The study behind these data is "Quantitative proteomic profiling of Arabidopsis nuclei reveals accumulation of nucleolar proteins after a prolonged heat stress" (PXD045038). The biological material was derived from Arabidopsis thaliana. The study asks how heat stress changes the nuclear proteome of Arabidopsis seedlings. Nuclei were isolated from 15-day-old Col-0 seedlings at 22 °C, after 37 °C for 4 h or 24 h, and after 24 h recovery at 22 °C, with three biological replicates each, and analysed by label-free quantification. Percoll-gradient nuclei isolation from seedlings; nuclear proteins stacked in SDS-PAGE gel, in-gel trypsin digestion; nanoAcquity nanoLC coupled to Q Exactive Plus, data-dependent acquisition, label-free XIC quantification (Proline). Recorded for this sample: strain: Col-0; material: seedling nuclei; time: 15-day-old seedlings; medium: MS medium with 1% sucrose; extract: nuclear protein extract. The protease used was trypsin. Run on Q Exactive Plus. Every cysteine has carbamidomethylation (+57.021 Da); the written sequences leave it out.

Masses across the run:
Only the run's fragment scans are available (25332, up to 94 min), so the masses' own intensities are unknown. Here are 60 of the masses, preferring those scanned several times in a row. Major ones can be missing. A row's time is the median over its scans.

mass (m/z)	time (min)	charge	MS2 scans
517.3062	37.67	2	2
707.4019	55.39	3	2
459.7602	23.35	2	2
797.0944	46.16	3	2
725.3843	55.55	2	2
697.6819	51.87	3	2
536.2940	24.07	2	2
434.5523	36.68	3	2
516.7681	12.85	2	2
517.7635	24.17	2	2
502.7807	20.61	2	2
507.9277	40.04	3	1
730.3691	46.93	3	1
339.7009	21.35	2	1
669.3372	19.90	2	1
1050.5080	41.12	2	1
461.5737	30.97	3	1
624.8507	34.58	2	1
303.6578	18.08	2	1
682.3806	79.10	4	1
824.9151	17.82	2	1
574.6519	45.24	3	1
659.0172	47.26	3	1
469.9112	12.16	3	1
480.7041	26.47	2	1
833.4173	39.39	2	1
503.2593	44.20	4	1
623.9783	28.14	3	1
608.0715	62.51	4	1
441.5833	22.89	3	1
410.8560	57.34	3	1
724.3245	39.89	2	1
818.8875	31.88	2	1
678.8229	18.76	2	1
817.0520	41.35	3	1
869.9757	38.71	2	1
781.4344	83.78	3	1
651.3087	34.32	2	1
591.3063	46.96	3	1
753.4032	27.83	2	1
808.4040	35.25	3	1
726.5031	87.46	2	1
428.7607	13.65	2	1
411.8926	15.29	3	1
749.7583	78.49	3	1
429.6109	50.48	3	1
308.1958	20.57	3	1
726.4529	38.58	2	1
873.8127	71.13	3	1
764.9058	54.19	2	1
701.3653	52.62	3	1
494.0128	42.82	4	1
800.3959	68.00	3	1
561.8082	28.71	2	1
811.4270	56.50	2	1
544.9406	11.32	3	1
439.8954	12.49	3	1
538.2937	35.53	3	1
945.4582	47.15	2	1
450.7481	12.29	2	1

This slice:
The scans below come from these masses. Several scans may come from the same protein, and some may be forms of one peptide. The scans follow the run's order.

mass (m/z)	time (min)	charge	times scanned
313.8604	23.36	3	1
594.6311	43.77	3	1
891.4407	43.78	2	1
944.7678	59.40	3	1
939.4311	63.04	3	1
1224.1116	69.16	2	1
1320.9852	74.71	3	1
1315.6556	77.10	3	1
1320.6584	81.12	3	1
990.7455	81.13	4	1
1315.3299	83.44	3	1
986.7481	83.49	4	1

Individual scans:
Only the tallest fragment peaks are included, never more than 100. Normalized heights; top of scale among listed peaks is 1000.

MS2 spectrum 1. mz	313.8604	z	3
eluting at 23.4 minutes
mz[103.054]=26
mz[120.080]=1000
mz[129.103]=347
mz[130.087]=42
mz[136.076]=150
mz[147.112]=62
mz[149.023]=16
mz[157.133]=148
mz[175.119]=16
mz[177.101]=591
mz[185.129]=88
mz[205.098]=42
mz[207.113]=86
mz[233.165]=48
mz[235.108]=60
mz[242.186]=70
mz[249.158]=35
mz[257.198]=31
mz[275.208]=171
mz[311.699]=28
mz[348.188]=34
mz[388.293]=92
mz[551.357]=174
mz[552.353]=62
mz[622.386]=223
Fragment assignments: 120.08 is F immonium, 129.10 is y1-H2O, 130.09 is y1-NH3, 136.08 is Y immonium, 147.11 is y1, 157.13 is int(IA-CO), 177.10 is a2, 185.13 is int(IA), 205.10 is b2, 207.11 is int(AY-CO), 235.11 is int(AY), 242.19 is int(IK), 257.20 is y2-H2O, 275.21 is y2, 311.70 is y5²⁺, 388.29 is y3, 551.36 is y4, 622.39 is y5
Match: GFIAYIKK
Posterior probability: 99%
Protein: Translationally-controlled tumor protein 1 (TCTP1, P31265)

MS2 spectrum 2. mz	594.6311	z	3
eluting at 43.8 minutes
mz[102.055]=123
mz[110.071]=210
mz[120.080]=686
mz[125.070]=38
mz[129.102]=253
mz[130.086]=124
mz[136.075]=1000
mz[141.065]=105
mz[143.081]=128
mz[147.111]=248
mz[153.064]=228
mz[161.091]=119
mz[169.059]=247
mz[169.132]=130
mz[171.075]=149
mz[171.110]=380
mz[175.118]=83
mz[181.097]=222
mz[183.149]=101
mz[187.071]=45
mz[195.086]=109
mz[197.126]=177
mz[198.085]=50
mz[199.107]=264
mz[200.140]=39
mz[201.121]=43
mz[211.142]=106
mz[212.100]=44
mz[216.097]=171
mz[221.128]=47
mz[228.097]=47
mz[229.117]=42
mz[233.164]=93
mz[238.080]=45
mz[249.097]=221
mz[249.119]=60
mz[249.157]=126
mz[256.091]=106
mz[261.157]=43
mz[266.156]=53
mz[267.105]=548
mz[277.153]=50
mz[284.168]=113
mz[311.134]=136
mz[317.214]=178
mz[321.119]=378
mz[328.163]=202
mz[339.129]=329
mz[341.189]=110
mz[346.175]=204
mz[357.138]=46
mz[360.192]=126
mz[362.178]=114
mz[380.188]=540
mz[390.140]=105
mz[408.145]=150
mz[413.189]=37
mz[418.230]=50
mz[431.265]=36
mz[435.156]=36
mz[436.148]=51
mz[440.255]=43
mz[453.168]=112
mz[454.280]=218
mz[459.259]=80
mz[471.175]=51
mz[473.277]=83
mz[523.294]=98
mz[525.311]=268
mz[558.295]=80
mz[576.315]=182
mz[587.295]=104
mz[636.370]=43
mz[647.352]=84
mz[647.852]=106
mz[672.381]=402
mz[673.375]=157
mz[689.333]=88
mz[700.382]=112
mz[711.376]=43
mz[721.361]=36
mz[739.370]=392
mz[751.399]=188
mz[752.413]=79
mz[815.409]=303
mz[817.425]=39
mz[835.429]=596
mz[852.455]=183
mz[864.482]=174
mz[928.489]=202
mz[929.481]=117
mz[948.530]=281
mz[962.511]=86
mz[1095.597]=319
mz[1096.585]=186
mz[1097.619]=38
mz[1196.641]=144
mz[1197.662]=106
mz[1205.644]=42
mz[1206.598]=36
Fragment assignments: 102.06 is a1, 110.07 is H immonium, 120.08 is F immonium, 129.10 is y1-H2O, 130.09 is y1-NH3, 136.08 is Y immonium, 147.11 is y1, 169.06 is b2-H2O, 187.07 is b2, 256.09 is b3-H2O, 317.21 is y3, 328.16 is int(PTF-H2O), 346.18 is int(PTF), 357.14 is b4-H2O, 413.19 is int(FAHG), 418.23 is y7²⁺, 454.28 is y4, 459.26 is int(PTFL), 471.18 is b5-H2O, 525.31 is y5, 647.35 is y11²⁺, 647.85 is y11²⁺ isotope, 672.38 is y6, 948.53 is y8, 1095.60 is y9, 1196.64 is y10
Match: EGSTNPTFLYFAHGLK
Posterior probability: 99%
Protein: Translationally-controlled tumor protein 1 (TCTP1, P31265)
Apparently also in the isolation window: EHLPVYIIDLM[Oxidation]VGHK/3 at m/z 593.98, with 576.32 is b5, 587.30 is y5, 700.38 is y6, 815.41 is y7, 852.46 is b7, 928.49 is y8

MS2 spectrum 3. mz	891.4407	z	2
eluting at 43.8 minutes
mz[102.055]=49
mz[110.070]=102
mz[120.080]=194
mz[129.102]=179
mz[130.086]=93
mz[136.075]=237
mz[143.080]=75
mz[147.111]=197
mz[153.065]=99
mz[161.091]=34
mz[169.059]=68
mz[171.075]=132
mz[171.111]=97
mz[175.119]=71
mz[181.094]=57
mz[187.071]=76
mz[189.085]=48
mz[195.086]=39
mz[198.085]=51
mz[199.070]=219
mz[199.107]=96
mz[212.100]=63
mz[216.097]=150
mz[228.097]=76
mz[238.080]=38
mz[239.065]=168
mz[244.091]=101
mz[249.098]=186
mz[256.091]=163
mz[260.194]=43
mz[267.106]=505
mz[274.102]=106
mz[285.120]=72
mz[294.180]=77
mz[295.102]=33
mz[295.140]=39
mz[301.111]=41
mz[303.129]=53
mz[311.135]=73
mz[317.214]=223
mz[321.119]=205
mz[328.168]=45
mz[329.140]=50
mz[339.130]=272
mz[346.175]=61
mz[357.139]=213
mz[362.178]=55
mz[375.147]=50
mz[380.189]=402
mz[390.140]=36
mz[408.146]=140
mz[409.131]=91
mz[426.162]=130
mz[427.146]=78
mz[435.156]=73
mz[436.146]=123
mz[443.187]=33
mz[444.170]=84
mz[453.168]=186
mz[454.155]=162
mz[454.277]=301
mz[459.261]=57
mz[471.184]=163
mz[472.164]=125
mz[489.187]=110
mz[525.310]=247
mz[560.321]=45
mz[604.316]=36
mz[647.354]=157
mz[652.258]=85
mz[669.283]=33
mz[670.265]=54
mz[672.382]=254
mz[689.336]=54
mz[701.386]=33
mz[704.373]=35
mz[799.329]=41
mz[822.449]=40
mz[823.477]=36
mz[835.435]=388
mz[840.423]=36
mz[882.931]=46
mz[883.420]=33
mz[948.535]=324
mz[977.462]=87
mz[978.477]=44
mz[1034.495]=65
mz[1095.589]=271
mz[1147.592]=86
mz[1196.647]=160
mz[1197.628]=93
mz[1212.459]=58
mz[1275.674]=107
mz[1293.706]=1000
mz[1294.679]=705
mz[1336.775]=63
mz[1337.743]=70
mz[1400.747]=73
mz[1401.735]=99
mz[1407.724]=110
Same neutral mass as scan 2, at another charge and at about the same time. Shared peaks include that scan's y3, y4, y5, y6, y8, y9, y10 and y11²⁺.
Fragment assignments: 102.06 is a1, 110.07 is H immonium, 120.08 is F immonium, 129.10 is y1-H2O, 130.09 is y1-NH3, 136.08 is Y immonium, 147.11 is y1, 161.09 is int(ST-CO), 169.06 is b2-H2O, 171.08 is int(ST-H2O), 171.11 is int(GL), 181.09 is int(PT-H2O), 187.07 is b2, 189.09 is int(ST), 195.09 is int(HG), 198.09 is int(TN-H2O), 199.11 is int(PT), 212.10 is int(NP), 216.10 is int(TN), 256.09 is b3-H2O, 260.19 is y2, 274.10 is b3, 303.13 is int(STN), 311.14 is int(YF), 317.21 is y3, 346.18 is int(PTF), 357.14 is b4-H2O, 375.15 is b4, 454.28 is y4, 471.18 is b5-H2O, 472.16 is b5-NH3, 489.19 is b5, 525.31 is y5, 647.35 is y11²⁺, 669.28 is b7-H2O, 670.27 is b7-NH3, 672.38 is y6, 704.37 is y12²⁺, 835.44 is y7, 882.93 is precursor-NH3²⁺, 948.54 is y8, 1095.59 is y9, 1196.65 is y10, 1275.67 is y11-H2O, 1293.71 is y11, 1407.72 is y12
Match: EGSTNPTFLYFAHGLK
Posterior probability: 90%
Protein: Translationally-controlled tumor protein 1 (TCTP1, P31265)

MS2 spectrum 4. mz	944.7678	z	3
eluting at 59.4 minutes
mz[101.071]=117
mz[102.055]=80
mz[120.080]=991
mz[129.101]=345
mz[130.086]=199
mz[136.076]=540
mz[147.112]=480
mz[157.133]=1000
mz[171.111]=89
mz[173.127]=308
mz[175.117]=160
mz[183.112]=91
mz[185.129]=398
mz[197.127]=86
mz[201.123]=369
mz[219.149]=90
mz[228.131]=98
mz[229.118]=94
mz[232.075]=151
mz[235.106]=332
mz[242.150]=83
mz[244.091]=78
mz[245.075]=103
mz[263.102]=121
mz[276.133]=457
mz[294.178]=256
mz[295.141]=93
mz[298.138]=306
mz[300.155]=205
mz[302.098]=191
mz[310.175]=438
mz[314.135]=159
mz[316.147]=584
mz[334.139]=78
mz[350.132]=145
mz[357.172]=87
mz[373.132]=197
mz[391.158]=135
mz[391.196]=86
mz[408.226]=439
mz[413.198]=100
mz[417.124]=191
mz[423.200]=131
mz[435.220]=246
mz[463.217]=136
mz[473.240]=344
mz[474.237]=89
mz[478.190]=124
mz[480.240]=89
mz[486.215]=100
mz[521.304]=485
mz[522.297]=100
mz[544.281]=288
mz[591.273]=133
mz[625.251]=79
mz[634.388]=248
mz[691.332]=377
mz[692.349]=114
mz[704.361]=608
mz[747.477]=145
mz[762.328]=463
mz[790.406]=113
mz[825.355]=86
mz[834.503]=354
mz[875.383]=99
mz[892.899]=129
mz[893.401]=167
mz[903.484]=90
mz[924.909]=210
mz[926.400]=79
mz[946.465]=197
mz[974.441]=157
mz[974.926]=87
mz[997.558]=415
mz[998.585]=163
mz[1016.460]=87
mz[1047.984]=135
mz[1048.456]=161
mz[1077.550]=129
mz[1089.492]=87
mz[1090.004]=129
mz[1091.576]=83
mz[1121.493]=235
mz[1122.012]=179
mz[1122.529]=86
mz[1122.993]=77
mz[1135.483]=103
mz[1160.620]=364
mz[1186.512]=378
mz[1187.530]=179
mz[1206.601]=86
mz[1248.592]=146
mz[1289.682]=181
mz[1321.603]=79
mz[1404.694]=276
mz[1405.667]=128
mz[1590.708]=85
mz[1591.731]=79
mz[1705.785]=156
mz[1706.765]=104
Fragment assignments: 101.07 is Q immonium, 102.06 is E immonium, 120.08 is F immonium, 129.10 is y1-H2O, 130.09 is y1-NH3, 136.08 is Y immonium, 147.11 is y1, 173.13 is a2, 183.11 is b2-H2O, 201.12 is b2, 244.09 is int(GEG), 298.14 is b3-H2O, 310.18 is y2, 316.15 is b3, 350.13 is int(SDF), 391.16 is int(DFQ), 423.20 is int(FQF), 435.22 is a4, 463.22 is b4, 473.24 is y3, 478.19 is int(SDFQ), 544.28 is y4, 591.27 is b5, 691.33 is y5, 790.41 is y6, 903.48 is y7, 924.91 is y16²⁺, 974.44 is y17²⁺, 1047.98 is y18²⁺, 1091.58 is y9, 1121.49 is y19²⁺, 1206.60 is y10
Match: LSDFQFFVGEGM[Oxidation]HDDSTLVFAYYK
Posterior probability: 99%
Protein: Translationally-controlled tumor protein 1 (TCTP1, P31265)

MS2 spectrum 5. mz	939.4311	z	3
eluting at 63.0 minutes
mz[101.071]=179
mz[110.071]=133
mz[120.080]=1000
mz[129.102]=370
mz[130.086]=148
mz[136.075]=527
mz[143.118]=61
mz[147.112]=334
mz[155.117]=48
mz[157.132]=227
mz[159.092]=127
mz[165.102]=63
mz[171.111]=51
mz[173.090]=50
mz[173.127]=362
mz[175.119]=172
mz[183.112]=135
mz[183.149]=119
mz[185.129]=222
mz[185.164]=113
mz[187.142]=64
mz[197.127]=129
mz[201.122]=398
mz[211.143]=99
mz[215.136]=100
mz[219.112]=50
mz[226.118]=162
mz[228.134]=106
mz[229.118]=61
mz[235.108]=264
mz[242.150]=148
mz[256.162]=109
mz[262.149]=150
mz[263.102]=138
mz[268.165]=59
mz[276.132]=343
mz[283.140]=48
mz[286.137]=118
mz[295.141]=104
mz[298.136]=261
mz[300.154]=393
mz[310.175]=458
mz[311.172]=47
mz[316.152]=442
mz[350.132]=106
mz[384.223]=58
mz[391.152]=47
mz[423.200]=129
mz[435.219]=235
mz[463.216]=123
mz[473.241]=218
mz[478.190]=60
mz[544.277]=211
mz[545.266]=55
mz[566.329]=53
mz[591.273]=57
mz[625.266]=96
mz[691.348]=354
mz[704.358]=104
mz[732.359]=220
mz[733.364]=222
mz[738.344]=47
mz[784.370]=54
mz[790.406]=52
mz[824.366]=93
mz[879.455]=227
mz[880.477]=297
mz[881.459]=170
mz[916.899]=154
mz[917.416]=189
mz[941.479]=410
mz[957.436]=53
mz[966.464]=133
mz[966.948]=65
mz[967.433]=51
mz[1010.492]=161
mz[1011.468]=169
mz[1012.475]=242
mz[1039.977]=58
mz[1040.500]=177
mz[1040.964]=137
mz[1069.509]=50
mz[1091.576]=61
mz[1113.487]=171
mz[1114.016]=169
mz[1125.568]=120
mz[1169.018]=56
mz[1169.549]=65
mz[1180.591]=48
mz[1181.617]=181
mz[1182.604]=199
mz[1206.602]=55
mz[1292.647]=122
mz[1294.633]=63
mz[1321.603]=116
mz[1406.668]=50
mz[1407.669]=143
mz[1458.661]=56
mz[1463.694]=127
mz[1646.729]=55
Against scan 4, the neutral mass is about 16.01 Da lighter. Shared peaks include scan 4's y1, y2, y3, y4, y5, y6, y9 and y10. Moved by the same mass, divided by the ion's charge: that scan's y16²⁺ to 916.90, y18²⁺ to 1039.98.
Fragment assignments: 101.07 is Q immonium, 110.07 is H immonium, 120.08 is F immonium, 129.10 is y1-H2O, 130.09 is y1-NH3, 136.08 is Y immonium, 147.11 is y1, 173.13 is a2, 183.11 is b2-H2O, 201.12 is b2, 286.14 is int(VGE), 298.14 is b3-H2O, 310.18 is y2, 316.15 is b3, 350.13 is int(SDF), 423.20 is int(FQF), 435.22 is a4, 463.22 is b4, 473.24 is y3, 478.19 is int(SDFQ), 544.28 is y4, 591.27 is b5, 691.35 is y5, 738.34 is b6, 790.41 is y6, 916.90 is y16²⁺, 957.44 is y17-H2O²⁺, 966.46 is y17²⁺, 1039.98 is y18²⁺, 1091.58 is y9, 1169.02 is y20-NH3²⁺, 1206.60 is y10, 1646.73 is y14
Match: LSDFQFFVGEGMHDDSTLVFAYYK
Posterior probability: 99%
Protein: Translationally-controlled tumor protein 1 (TCTP1, P31265)

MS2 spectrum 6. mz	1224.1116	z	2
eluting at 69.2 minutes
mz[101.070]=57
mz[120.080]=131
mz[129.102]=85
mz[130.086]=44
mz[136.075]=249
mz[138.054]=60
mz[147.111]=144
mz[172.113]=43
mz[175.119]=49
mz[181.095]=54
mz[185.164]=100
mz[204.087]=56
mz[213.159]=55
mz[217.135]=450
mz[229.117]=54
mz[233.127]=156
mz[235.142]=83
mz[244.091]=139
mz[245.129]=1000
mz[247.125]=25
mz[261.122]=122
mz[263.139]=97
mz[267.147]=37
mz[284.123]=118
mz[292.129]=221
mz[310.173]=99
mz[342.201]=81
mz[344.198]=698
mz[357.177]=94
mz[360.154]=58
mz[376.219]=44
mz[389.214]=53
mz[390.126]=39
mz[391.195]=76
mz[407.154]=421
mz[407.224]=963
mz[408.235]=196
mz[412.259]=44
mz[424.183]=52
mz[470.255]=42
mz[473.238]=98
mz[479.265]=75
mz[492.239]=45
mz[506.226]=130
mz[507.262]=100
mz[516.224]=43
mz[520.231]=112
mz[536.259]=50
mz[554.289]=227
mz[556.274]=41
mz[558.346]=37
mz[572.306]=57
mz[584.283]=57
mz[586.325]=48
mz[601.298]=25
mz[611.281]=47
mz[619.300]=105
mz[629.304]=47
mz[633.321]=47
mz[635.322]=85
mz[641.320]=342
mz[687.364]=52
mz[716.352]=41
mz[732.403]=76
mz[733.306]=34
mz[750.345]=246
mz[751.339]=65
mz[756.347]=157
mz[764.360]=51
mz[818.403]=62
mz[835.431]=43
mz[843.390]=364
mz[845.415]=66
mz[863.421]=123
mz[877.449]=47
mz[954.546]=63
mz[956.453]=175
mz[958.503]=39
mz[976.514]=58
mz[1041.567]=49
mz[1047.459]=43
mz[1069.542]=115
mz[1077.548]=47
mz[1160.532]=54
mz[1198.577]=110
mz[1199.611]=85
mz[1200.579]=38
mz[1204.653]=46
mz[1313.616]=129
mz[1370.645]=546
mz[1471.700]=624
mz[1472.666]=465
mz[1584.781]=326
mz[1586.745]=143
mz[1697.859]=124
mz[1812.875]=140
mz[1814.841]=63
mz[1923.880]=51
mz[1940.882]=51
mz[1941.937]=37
Fragment assignments: 101.07 is Q immonium, 120.08 is F immonium, 129.10 is y1-H2O, 130.09 is y1-NH3, 136.08 is Y immonium, 147.11 is y1, 185.16 is int(LV-CO), 213.16 is int(LV), 217.14 is a2, 229.12 is int(DL), 233.13 is int(PY-CO), 235.14 is int(VY-CO), 244.09 is int(QD), 245.13 is b2, 261.12 is int(PY), 263.14 is int(VY), 292.13 is int(YQ), 310.17 is y2, 342.20 is int(DLL), 344.20 is b3, 376.22 is int(LVY), 389.21 is y3-H2O, 391.20 is int(VYQ), 407.15 is int(YQD), 407.22 is y3, 470.26 is int(QDLL), 479.27 is a4, 507.26 is b4, 554.29 is y4, 635.32 is b5, 641.32 is y5, 733.31 is b6-NH3, 750.35 is b6, 756.35 is y6, 835.43 is a7, 843.39 is y7, 845.42 is b7-H2O, 863.42 is b7, 956.45 is y8, 958.50 is b8-H2O, 976.51 is b8, 1069.54 is y9, 1077.55 is b9, 1198.58 is y10, 1313.62 is y11, 1370.65 is y12, 1471.70 is y13, 1584.78 is y14, 1697.86 is y15, 1812.88 is y16, 1923.88 is y17-NH3
Match: MLVYQDLLTGDELLSDSFPYK
Posterior probability: 99%
Protein: Translationally-controlled tumor protein 1 (TCTP1, P31265) (or a close relative)

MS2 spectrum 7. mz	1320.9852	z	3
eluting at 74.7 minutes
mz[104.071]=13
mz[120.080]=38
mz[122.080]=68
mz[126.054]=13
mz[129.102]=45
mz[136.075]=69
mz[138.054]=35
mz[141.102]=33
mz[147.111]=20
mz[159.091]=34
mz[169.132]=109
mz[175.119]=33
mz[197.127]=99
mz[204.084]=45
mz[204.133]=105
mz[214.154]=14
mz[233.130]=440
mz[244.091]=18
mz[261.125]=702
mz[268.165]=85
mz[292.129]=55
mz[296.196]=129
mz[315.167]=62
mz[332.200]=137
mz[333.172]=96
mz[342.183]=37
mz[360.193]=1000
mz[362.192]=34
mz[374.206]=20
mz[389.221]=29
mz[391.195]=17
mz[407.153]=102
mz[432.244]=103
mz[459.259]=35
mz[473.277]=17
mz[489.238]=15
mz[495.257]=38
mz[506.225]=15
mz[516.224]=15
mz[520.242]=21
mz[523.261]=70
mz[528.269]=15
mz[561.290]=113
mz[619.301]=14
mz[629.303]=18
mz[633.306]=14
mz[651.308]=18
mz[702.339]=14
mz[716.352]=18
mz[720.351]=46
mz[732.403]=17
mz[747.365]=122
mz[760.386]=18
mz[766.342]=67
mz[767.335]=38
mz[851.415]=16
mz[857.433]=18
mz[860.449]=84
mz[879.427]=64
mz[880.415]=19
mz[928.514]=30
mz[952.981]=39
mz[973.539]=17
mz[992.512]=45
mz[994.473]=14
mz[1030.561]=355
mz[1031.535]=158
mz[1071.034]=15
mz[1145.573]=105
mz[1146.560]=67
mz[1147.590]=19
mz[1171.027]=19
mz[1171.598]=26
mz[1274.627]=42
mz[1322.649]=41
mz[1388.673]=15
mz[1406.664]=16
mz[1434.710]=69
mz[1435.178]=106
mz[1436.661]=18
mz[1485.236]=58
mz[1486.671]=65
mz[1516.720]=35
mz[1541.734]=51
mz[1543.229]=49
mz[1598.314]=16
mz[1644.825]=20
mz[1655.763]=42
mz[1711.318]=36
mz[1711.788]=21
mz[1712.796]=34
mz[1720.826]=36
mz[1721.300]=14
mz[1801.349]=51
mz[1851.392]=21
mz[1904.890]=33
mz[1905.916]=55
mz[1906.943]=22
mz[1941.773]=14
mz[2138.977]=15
Fragment assignments: 120.08 is F immonium, 129.10 is y1-H2O, 136.08 is Y immonium, 147.11 is y1, 159.09 is W immonium, 197.13 is b2-CH4SO, 204.13 is y2, 233.13 is a2, 244.09 is int(QD), 261.13 is b2, 292.13 is int(YQ), 296.20 is b3-CH4SO, 315.17 is y3-H2O, 332.20 is a3, 333.17 is y3, 342.18 is b3-H2O, 360.19 is b3, 391.20 is int(VYQ), 407.15 is int(YQD), 432.24 is y4, 459.26 is b4-CH4SO, 506.23 is int(VYQD), 520.24 is int(YQDL), 523.26 is b4, 561.29 is y5, 629.30 is y11-NH3²⁺, 633.31 is b5-H2O, 651.31 is b5, 702.34 is b6-CH4SO, 747.37 is y6, 760.39 is int(PYKEIE), 766.34 is b6, 860.45 is y7, 879.43 is b7, 928.51 is b8-CH4SO, 952.98 is y16²⁺, 973.54 is y8, 992.51 is b8, 1030.56 is y9, 1145.57 is y10, 1274.63 is y11, 1434.71 is y25²⁺, 1485.24 is y26²⁺, 1541.73 is y27²⁺, 1598.31 is y28²⁺, 1644.83 is y14, 1711.32 is y30-NH3²⁺, 1801.35 is y31²⁺
Match: M[Oxidation]LVYQDLLTGDELLSDSFPYKEIEN[Deamidated]GILWEVEGK
Posterior probability: 90%
Protein: Translationally-controlled tumor protein 1 (TCTP1, P31265)

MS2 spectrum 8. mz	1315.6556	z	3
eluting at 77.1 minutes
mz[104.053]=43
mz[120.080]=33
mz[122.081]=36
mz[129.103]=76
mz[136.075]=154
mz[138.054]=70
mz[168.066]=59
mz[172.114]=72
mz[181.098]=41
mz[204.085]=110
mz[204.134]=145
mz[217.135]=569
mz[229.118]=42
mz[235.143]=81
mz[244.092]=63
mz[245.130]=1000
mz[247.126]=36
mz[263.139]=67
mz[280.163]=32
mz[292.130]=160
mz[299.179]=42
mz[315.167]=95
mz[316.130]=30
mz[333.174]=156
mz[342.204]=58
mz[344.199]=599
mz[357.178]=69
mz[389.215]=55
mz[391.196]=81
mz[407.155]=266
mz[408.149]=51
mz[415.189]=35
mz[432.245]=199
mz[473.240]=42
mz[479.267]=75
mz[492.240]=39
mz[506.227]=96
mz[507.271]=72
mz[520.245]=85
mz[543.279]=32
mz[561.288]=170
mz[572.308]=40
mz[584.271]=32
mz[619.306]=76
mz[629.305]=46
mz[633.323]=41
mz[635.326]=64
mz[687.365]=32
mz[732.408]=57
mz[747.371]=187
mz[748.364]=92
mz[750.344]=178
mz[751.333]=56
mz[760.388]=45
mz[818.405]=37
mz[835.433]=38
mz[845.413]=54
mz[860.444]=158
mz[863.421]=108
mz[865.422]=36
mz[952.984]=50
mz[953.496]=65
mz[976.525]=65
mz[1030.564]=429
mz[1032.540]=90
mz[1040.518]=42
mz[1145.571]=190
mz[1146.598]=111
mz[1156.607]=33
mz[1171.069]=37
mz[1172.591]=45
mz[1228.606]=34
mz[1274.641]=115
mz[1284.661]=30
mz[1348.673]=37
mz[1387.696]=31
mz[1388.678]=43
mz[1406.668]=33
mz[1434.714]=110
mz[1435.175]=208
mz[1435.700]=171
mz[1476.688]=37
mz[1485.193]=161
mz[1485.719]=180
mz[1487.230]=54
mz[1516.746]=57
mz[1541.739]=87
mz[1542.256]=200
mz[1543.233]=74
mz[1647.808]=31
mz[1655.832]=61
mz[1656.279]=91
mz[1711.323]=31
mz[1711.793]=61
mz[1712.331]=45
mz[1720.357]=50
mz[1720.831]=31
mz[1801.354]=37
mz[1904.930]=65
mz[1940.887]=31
Against scan 7, this peptide measures about 15.99 Da lighter. The peaks in common include scan 7's y7, y9, y10, y11, y16²⁺, y25²⁺, y27²⁺ and y31²⁺. Shifted by that mass: scan 7's b2 to 245.13, b3 to 344.20, b4 to 507.27, b5 to 635.33, b6 to 750.34.
Fragment assignments: 104.05 is M immonium, 120.08 is F immonium, 129.10 is y1-H2O, 136.08 is Y immonium, 204.13 is y2, 217.14 is a2, 229.12 is int(DL), 235.14 is int(VY-CO), 244.09 is int(QD), 245.13 is b2, 263.14 is int(VY), 292.13 is int(YQ), 315.17 is y3-H2O, 316.13 is int(WE), 333.17 is y3, 342.20 is int(DLL), 344.20 is b3, 357.18 is int(QDL), 389.22 is int(PYK), 391.20 is int(VYQ), 407.16 is int(YQD), 432.25 is y4, 479.27 is a4, 506.23 is int(VYQD), 507.27 is b4, 543.28 is y5-H2O, 561.29 is y5, 629.31 is y11-NH3²⁺, 635.33 is b5, 747.37 is y6, 750.34 is b6, 760.39 is int(PYKEIE), 835.43 is a7, 845.41 is b7-H2O, 860.44 is y7, 863.42 is b7, 952.98 is y16²⁺, 976.53 is b8, 1030.56 is y9, 1145.57 is y10, 1171.07 is y20²⁺, 1274.64 is y11, 1348.67 is y23²⁺, 1387.70 is y12, 1434.71 is y25²⁺, 1476.69 is y26-NH3²⁺, 1485.19 is y26²⁺, 1516.75 is y13, 1541.74 is y27²⁺, 1543.23 is b27²⁺, 1655.83 is y29²⁺, 1711.32 is y30-NH3²⁺, 1801.35 is y31²⁺, 1904.93 is y16
Match: MLVYQDLLTGDELLSDSFPYKEIEN[Deamidated]GILWEVEGK
Posterior probability: 99%
Protein: Translationally-controlled tumor protein 1 (TCTP1, P31265)

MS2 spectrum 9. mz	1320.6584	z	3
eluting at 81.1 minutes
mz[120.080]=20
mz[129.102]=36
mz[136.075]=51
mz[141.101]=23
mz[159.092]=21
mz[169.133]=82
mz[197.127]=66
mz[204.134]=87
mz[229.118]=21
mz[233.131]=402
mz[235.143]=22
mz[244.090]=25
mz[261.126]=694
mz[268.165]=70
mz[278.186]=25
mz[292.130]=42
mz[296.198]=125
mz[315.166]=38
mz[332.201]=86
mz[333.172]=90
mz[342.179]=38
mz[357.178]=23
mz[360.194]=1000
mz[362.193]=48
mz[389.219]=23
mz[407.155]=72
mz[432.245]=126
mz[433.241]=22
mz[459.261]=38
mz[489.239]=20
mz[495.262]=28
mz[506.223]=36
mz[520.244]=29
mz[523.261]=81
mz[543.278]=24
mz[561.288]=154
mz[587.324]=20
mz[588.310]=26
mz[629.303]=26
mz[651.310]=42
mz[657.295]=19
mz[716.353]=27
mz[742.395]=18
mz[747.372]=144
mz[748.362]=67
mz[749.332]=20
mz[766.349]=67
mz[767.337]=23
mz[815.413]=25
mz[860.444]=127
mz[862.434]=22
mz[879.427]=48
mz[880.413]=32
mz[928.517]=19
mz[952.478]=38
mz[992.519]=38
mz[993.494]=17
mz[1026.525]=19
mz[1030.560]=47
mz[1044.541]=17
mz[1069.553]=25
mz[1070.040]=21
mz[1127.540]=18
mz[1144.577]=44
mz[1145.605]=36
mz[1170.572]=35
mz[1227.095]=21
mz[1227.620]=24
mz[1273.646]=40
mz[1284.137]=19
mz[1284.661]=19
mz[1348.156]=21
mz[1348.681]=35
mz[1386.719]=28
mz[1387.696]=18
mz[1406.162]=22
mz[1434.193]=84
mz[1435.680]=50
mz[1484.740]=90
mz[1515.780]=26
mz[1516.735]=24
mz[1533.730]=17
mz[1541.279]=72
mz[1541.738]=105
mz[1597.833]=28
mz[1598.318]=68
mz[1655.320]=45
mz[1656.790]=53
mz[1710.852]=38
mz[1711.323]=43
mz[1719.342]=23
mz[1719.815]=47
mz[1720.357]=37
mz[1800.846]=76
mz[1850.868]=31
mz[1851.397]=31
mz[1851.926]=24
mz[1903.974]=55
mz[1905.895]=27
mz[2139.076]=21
Against scan 7, the neutral mass is about 0.98 Da lighter. Recurring here: that scan's b8, y2, y3, y4, y5, y6, y7 and y9. Shifted by that mass, divided by the ion's charge: scan 7's y11 to 1273.65, y16²⁺ to 952.48, y25²⁺ to 1434.19, y26²⁺ to 1484.74, y28²⁺ to 1597.83.
Fragment assignments: 120.08 is F immonium, 129.10 is y1-H2O, 136.08 is Y immonium, 159.09 is W immonium, 197.13 is b2-CH4SO, 204.13 is y2, 229.12 is int(DL), 233.13 is a2, 261.13 is b2, 292.13 is int(YQ), 296.20 is b3-CH4SO, 315.17 is y3-H2O, 332.20 is a3, 333.17 is y3, 342.18 is b3-H2O, 357.18 is int(QDL), 360.19 is b3, 389.22 is int(PYK), 407.16 is int(YQD), 432.25 is y4, 459.26 is b4-CH4SO, 495.26 is a4, 506.22 is int(VYQD), 520.24 is int(YQDL), 523.26 is b4, 543.28 is y5-H2O, 561.29 is y5, 651.31 is b5, 747.37 is y6, 749.33 is b6-NH3, 766.35 is b6, 860.44 is y7, 879.43 is b7, 928.52 is b8-CH4SO, 952.48 is y16²⁺, 992.52 is b8, 1030.56 is y9, 1069.55 is y18²⁺, 1170.57 is y20²⁺, 1227.10 is y21²⁺, 1273.65 is y11, 1348.16 is y23²⁺, 1386.72 is y12, 1434.19 is y25²⁺, 1484.74 is y26²⁺, 1515.78 is y13, 1541.28 is y27²⁺, 1541.74 is b27-H2O²⁺, 1597.83 is y28²⁺, 1598.32 is b28-H2O²⁺, 1655.32 is y29²⁺, 1710.85 is y30-NH3²⁺, 1719.34 is y30²⁺, 1903.97 is y16
Match: M[Oxidation]LVYQDLLTGDELLSDSFPYKEIENGILWEVEGK
Posterior probability: 99%
Protein: Translationally-controlled tumor protein 1 (TCTP1, P31265)

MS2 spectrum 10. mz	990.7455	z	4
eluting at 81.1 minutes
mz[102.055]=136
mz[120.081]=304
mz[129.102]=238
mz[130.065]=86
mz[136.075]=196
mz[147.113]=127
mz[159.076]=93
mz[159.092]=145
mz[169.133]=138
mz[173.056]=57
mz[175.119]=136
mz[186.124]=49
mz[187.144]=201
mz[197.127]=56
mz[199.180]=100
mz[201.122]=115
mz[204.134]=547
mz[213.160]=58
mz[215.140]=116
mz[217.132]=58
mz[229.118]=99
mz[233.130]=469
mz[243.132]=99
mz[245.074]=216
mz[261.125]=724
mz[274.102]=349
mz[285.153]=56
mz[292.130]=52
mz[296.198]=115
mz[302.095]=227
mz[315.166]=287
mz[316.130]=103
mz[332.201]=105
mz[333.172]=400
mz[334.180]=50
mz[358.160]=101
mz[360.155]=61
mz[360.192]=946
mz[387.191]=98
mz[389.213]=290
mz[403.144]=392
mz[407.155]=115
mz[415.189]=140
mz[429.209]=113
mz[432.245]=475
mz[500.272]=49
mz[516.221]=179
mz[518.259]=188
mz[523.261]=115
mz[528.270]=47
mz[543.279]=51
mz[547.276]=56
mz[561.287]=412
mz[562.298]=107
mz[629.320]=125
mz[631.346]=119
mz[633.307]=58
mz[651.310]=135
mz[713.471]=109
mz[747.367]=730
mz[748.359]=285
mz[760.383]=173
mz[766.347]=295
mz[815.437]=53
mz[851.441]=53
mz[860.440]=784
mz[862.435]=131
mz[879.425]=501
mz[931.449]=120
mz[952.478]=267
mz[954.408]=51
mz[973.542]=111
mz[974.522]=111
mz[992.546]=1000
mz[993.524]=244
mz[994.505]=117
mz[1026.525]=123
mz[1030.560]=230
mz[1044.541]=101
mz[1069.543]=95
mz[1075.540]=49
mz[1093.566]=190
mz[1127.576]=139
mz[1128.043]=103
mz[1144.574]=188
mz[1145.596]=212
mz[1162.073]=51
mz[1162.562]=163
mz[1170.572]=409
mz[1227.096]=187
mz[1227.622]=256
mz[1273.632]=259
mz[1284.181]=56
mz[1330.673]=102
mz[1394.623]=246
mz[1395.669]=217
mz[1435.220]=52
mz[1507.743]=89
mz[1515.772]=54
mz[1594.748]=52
The same neutral mass as scan 9, in a different charge state and at about the same time. Recurring here: that scan's y7, y9, y11, y13, y16²⁺, y18²⁺, y20²⁺ and y21²⁺.
Fragment assignments: 102.06 is E immonium, 120.08 is F immonium, 129.10 is y1-H2O, 136.08 is Y immonium, 147.11 is y1, 159.08 is int(TG), 159.09 is W immonium, 173.06 is int(GD), 186.12 is y2-H2O, 187.14 is int(LT-CO), 197.13 is b2-CH4SO, 201.12 is int(LS), 204.13 is y2, 213.16 is int(LV), 215.14 is int(LT), 229.12 is int(DL), 233.13 is a2, 243.13 is int(EL), 245.07 is int(DE), 261.13 is b2, 274.10 is int(TGD), 285.15 is int(NGI), 292.13 is int(YQ), 296.20 is b3-CH4SO, 302.10 is int(GDE), 315.17 is y3-H2O, 316.13 is int(WE), 332.20 is a3, 333.17 is y3, 358.16 is int(DEL), 360.19 is b3, 403.14 is int(TGDE), 407.16 is int(YQD), 429.21 is int(LWE), 432.25 is y4, 500.27 is int(KEIE), 518.26 is int(PYKE), 523.26 is b4, 543.28 is y5-H2O, 561.29 is y5, 631.35 is int(PYKEI), 633.31 is b5-H2O, 651.31 is b5, 747.37 is y6, 760.38 is int(PYKEIE), 766.35 is b6, 860.44 is y7, 879.43 is b7, 952.48 is y16²⁺, 973.54 is y8, 1030.56 is y9, 1069.54 is y18²⁺, 1075.54 is b9-H2O, 1093.57 is b9, 1127.58 is y10-NH3, 1162.07 is y20-NH3²⁺, 1170.57 is y20²⁺, 1227.10 is y21²⁺, 1273.63 is y11, 1507.74 is b13, 1515.77 is y13
Match: M[Oxidation]LVYQDLLTGDELLSDSFPYKEIENGILWEVEGK
Posterior probability: 99%
Protein: Translationally-controlled tumor protein 1 (TCTP1, P31265)

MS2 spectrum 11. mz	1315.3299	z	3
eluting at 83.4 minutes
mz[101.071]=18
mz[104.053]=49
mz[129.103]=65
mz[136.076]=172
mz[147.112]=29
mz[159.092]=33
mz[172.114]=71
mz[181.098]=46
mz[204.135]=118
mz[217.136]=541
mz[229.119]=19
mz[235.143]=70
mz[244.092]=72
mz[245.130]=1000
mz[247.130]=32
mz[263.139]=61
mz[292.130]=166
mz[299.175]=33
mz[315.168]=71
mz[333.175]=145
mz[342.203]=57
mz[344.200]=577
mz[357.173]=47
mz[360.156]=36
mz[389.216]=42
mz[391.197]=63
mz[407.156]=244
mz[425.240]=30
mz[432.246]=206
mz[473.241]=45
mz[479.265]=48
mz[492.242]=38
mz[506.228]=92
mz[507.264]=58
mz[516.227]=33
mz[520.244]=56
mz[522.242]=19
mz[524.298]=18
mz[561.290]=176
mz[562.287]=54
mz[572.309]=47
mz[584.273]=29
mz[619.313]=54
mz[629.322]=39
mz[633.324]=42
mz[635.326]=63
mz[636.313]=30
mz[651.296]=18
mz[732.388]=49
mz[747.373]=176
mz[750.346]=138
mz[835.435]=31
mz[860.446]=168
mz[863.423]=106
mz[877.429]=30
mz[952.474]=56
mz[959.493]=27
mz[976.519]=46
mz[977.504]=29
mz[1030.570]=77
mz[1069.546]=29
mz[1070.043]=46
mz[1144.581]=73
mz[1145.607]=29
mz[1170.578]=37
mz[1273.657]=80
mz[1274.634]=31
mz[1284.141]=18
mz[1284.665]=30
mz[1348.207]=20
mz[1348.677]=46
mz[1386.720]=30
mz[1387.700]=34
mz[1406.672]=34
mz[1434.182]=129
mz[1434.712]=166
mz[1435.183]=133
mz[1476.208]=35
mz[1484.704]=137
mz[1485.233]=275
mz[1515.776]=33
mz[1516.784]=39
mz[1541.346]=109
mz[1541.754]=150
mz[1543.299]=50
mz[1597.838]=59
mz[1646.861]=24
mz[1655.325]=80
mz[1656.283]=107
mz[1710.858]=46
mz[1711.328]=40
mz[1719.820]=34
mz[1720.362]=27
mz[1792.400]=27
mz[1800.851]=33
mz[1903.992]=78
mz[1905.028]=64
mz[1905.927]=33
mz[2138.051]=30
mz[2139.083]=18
Against scan 8, this peptide measures about 0.98 Da lighter. The peaks in common include that scan's b8, y2, y3, y4, y5, y6, y7 and y9. Moved by the same mass: scan 8's y10 to 1144.58, y11 to 1273.66, y12 to 1386.72, y13 to 1515.78, y16 to 1903.99.
Fragment assignments: 101.07 is Q immonium, 104.05 is M immonium, 129.10 is y1-H2O, 136.08 is Y immonium, 147.11 is y1, 159.09 is W immonium, 204.14 is y2, 217.14 is a2, 229.12 is int(DL), 235.14 is int(VY-CO), 244.09 is int(QD), 245.13 is b2, 263.14 is int(VY), 292.13 is int(YQ), 315.17 is y3-H2O, 333.18 is y3, 342.20 is int(DLL), 344.20 is b3, 389.22 is int(PYK), 391.20 is int(VYQ), 407.16 is int(YQD), 432.25 is y4, 506.23 is int(VYQD), 507.26 is b4, 520.24 is int(YQDL), 561.29 is y5, 635.33 is b5, 747.37 is y6, 750.35 is b6, 835.44 is a7, 860.45 is y7, 863.42 is b7, 959.49 is b8-NH3, 976.52 is b8, 1030.57 is y9, 1069.55 is y18²⁺, 1070.04 is y18²⁺ isotope, 1144.58 is y10, 1170.58 is y20²⁺, 1273.66 is y11, 1274.63 is y22-H2O²⁺, 1386.72 is y12, 1434.18 is y25²⁺, 1476.21 is y26-NH3²⁺, 1484.70 is y26²⁺, 1515.78 is y13, 1516.78 is y13 isotope, 1597.84 is y28²⁺, 1655.33 is y29²⁺, 1710.86 is y30-NH3²⁺, 1792.40 is y31-NH3²⁺, 1800.85 is y31²⁺, 1903.99 is y16, 2138.05 is b19
Match: MLVYQDLLTGDELLSDSFPYKEIENGILWEVEGK
Posterior probability: 99%
Protein: Translationally-controlled tumor protein 1 (TCTP1, P31265)

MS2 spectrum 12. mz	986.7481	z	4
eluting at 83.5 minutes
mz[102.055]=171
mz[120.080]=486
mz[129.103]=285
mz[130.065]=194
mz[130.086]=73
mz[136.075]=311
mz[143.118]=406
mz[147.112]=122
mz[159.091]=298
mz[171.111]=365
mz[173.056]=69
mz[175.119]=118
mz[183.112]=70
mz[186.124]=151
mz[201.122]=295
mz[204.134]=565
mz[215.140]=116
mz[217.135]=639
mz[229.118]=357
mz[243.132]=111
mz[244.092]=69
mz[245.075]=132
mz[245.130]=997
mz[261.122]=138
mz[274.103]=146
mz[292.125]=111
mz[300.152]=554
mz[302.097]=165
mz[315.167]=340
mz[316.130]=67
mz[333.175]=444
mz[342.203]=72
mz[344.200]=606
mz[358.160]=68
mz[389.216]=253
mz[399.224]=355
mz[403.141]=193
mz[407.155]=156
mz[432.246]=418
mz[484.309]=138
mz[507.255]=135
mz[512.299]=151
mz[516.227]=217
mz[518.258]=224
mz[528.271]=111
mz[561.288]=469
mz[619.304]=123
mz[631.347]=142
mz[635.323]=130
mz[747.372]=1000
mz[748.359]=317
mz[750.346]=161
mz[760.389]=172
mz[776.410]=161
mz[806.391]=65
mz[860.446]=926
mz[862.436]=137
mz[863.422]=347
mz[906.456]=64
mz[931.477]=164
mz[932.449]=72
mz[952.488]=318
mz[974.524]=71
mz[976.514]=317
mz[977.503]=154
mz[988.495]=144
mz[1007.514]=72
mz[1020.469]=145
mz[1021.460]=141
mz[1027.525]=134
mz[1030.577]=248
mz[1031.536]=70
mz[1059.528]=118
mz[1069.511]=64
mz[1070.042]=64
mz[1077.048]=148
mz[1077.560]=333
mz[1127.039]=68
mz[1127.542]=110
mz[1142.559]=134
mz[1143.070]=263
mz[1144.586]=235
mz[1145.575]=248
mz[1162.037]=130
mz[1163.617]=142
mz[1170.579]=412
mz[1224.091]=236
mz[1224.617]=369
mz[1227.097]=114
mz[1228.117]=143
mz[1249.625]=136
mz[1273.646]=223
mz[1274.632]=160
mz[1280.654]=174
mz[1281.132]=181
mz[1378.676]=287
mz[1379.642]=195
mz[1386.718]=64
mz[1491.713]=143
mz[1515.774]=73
Same neutral mass as scan 11, in a different charge state and at about the same time. The peaks in common include scan 11's y6, y7, y9, y10, y11, y12, y13 and y20²⁺.
Fragment assignments: 102.06 is E immonium, 120.08 is F immonium, 129.10 is y1-H2O, 130.09 is y1-NH3, 136.08 is Y immonium, 143.12 is int(GI-CO), 147.11 is y1, 159.09 is W immonium, 171.11 is int(GI), 173.06 is int(GD), 183.11 is int(LS-H2O), 186.12 is y2-H2O, 201.12 is int(LS), 204.13 is y2, 215.14 is int(LT), 217.14 is a2, 229.12 is int(DL), 243.13 is int(EL), 244.09 is int(QD), 245.08 is int(DE), 245.13 is b2, 261.12 is int(PY), 274.10 is int(TGD), 292.13 is int(YQ), 302.10 is int(GDE), 315.17 is y3-H2O, 316.13 is int(WE), 333.18 is y3, 342.20 is int(DLL), 344.20 is b3, 358.16 is int(DEL), 389.22 is int(PYK), 407.16 is int(YQD), 432.25 is y4, 507.26 is b4, 518.26 is int(PYKE), 561.29 is y5, 635.32 is b5, 747.37 is y6, 750.35 is b6, 760.39 is int(PYKEIE), 860.45 is y7, 863.42 is b7, 952.49 is y16²⁺, 976.51 is b8, 1030.58 is y9, 1077.56 is b9, 1127.04 is y19²⁺, 1127.54 is y19²⁺ isotope, 1144.59 is y10, 1162.04 is y20-NH3²⁺, 1170.58 is y20²⁺, 1227.10 is y21²⁺, 1249.63 is b11, 1273.65 is y11, 1274.63 is y22-H2O²⁺, 1378.68 is b12, 1386.72 is y12, 1491.71 is b13, 1515.77 is y13
Match: MLVYQDLLTGDELLSDSFPYKEIENGILWEVEGK
Posterior probability: 99%
Protein: Translationally-controlled tumor protein 1 (TCTP1, P31265)

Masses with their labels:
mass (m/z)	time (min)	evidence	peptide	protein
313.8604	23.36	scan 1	GFIAYIKK	TCTP1
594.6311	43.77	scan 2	EGSTNPTFLYFAHGLK	TCTP1
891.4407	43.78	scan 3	EGSTNPTFLYFAHGLK	TCTP1
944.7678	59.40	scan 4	LSDFQFFVGEGM[Oxidation]HDDSTLVFAYYK	TCTP1
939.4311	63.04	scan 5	LSDFQFFVGEGMHDDSTLVFAYYK	TCTP1
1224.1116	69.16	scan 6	MLVYQDLLTGDELLSDSFPYK	TCTP1 (or a close relative)
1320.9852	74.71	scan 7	M[Oxidation]LVYQDLLTGDELLSDSFPYKEIEN[Deamidated]GILWEVEGK	TCTP1
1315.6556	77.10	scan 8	MLVYQDLLTGDELLSDSFPYKEIEN[Deamidated]GILWEVEGK	TCTP1
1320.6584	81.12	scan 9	M[Oxidation]LVYQDLLTGDELLSDSFPYKEIENGILWEVEGK	TCTP1
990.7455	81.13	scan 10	M[Oxidation]LVYQDLLTGDELLSDSFPYKEIENGILWEVEGK	TCTP1
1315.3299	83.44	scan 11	MLVYQDLLTGDELLSDSFPYKEIENGILWEVEGK	TCTP1
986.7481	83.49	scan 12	MLVYQDLLTGDELLSDSFPYKEIENGILWEVEGK	TCTP1

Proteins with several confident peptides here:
- Scans 1, 2, 3, 4, 5, 6, 7, 8, 9, 10, 11 and 12: 5 peptides of Translationally-controlled tumor protein 1 (TCTP1, P31265). These scans cover residues 1-34, 86-93 and 125-164 of its 168 residues. 1 of the peptides could also come from a close relative.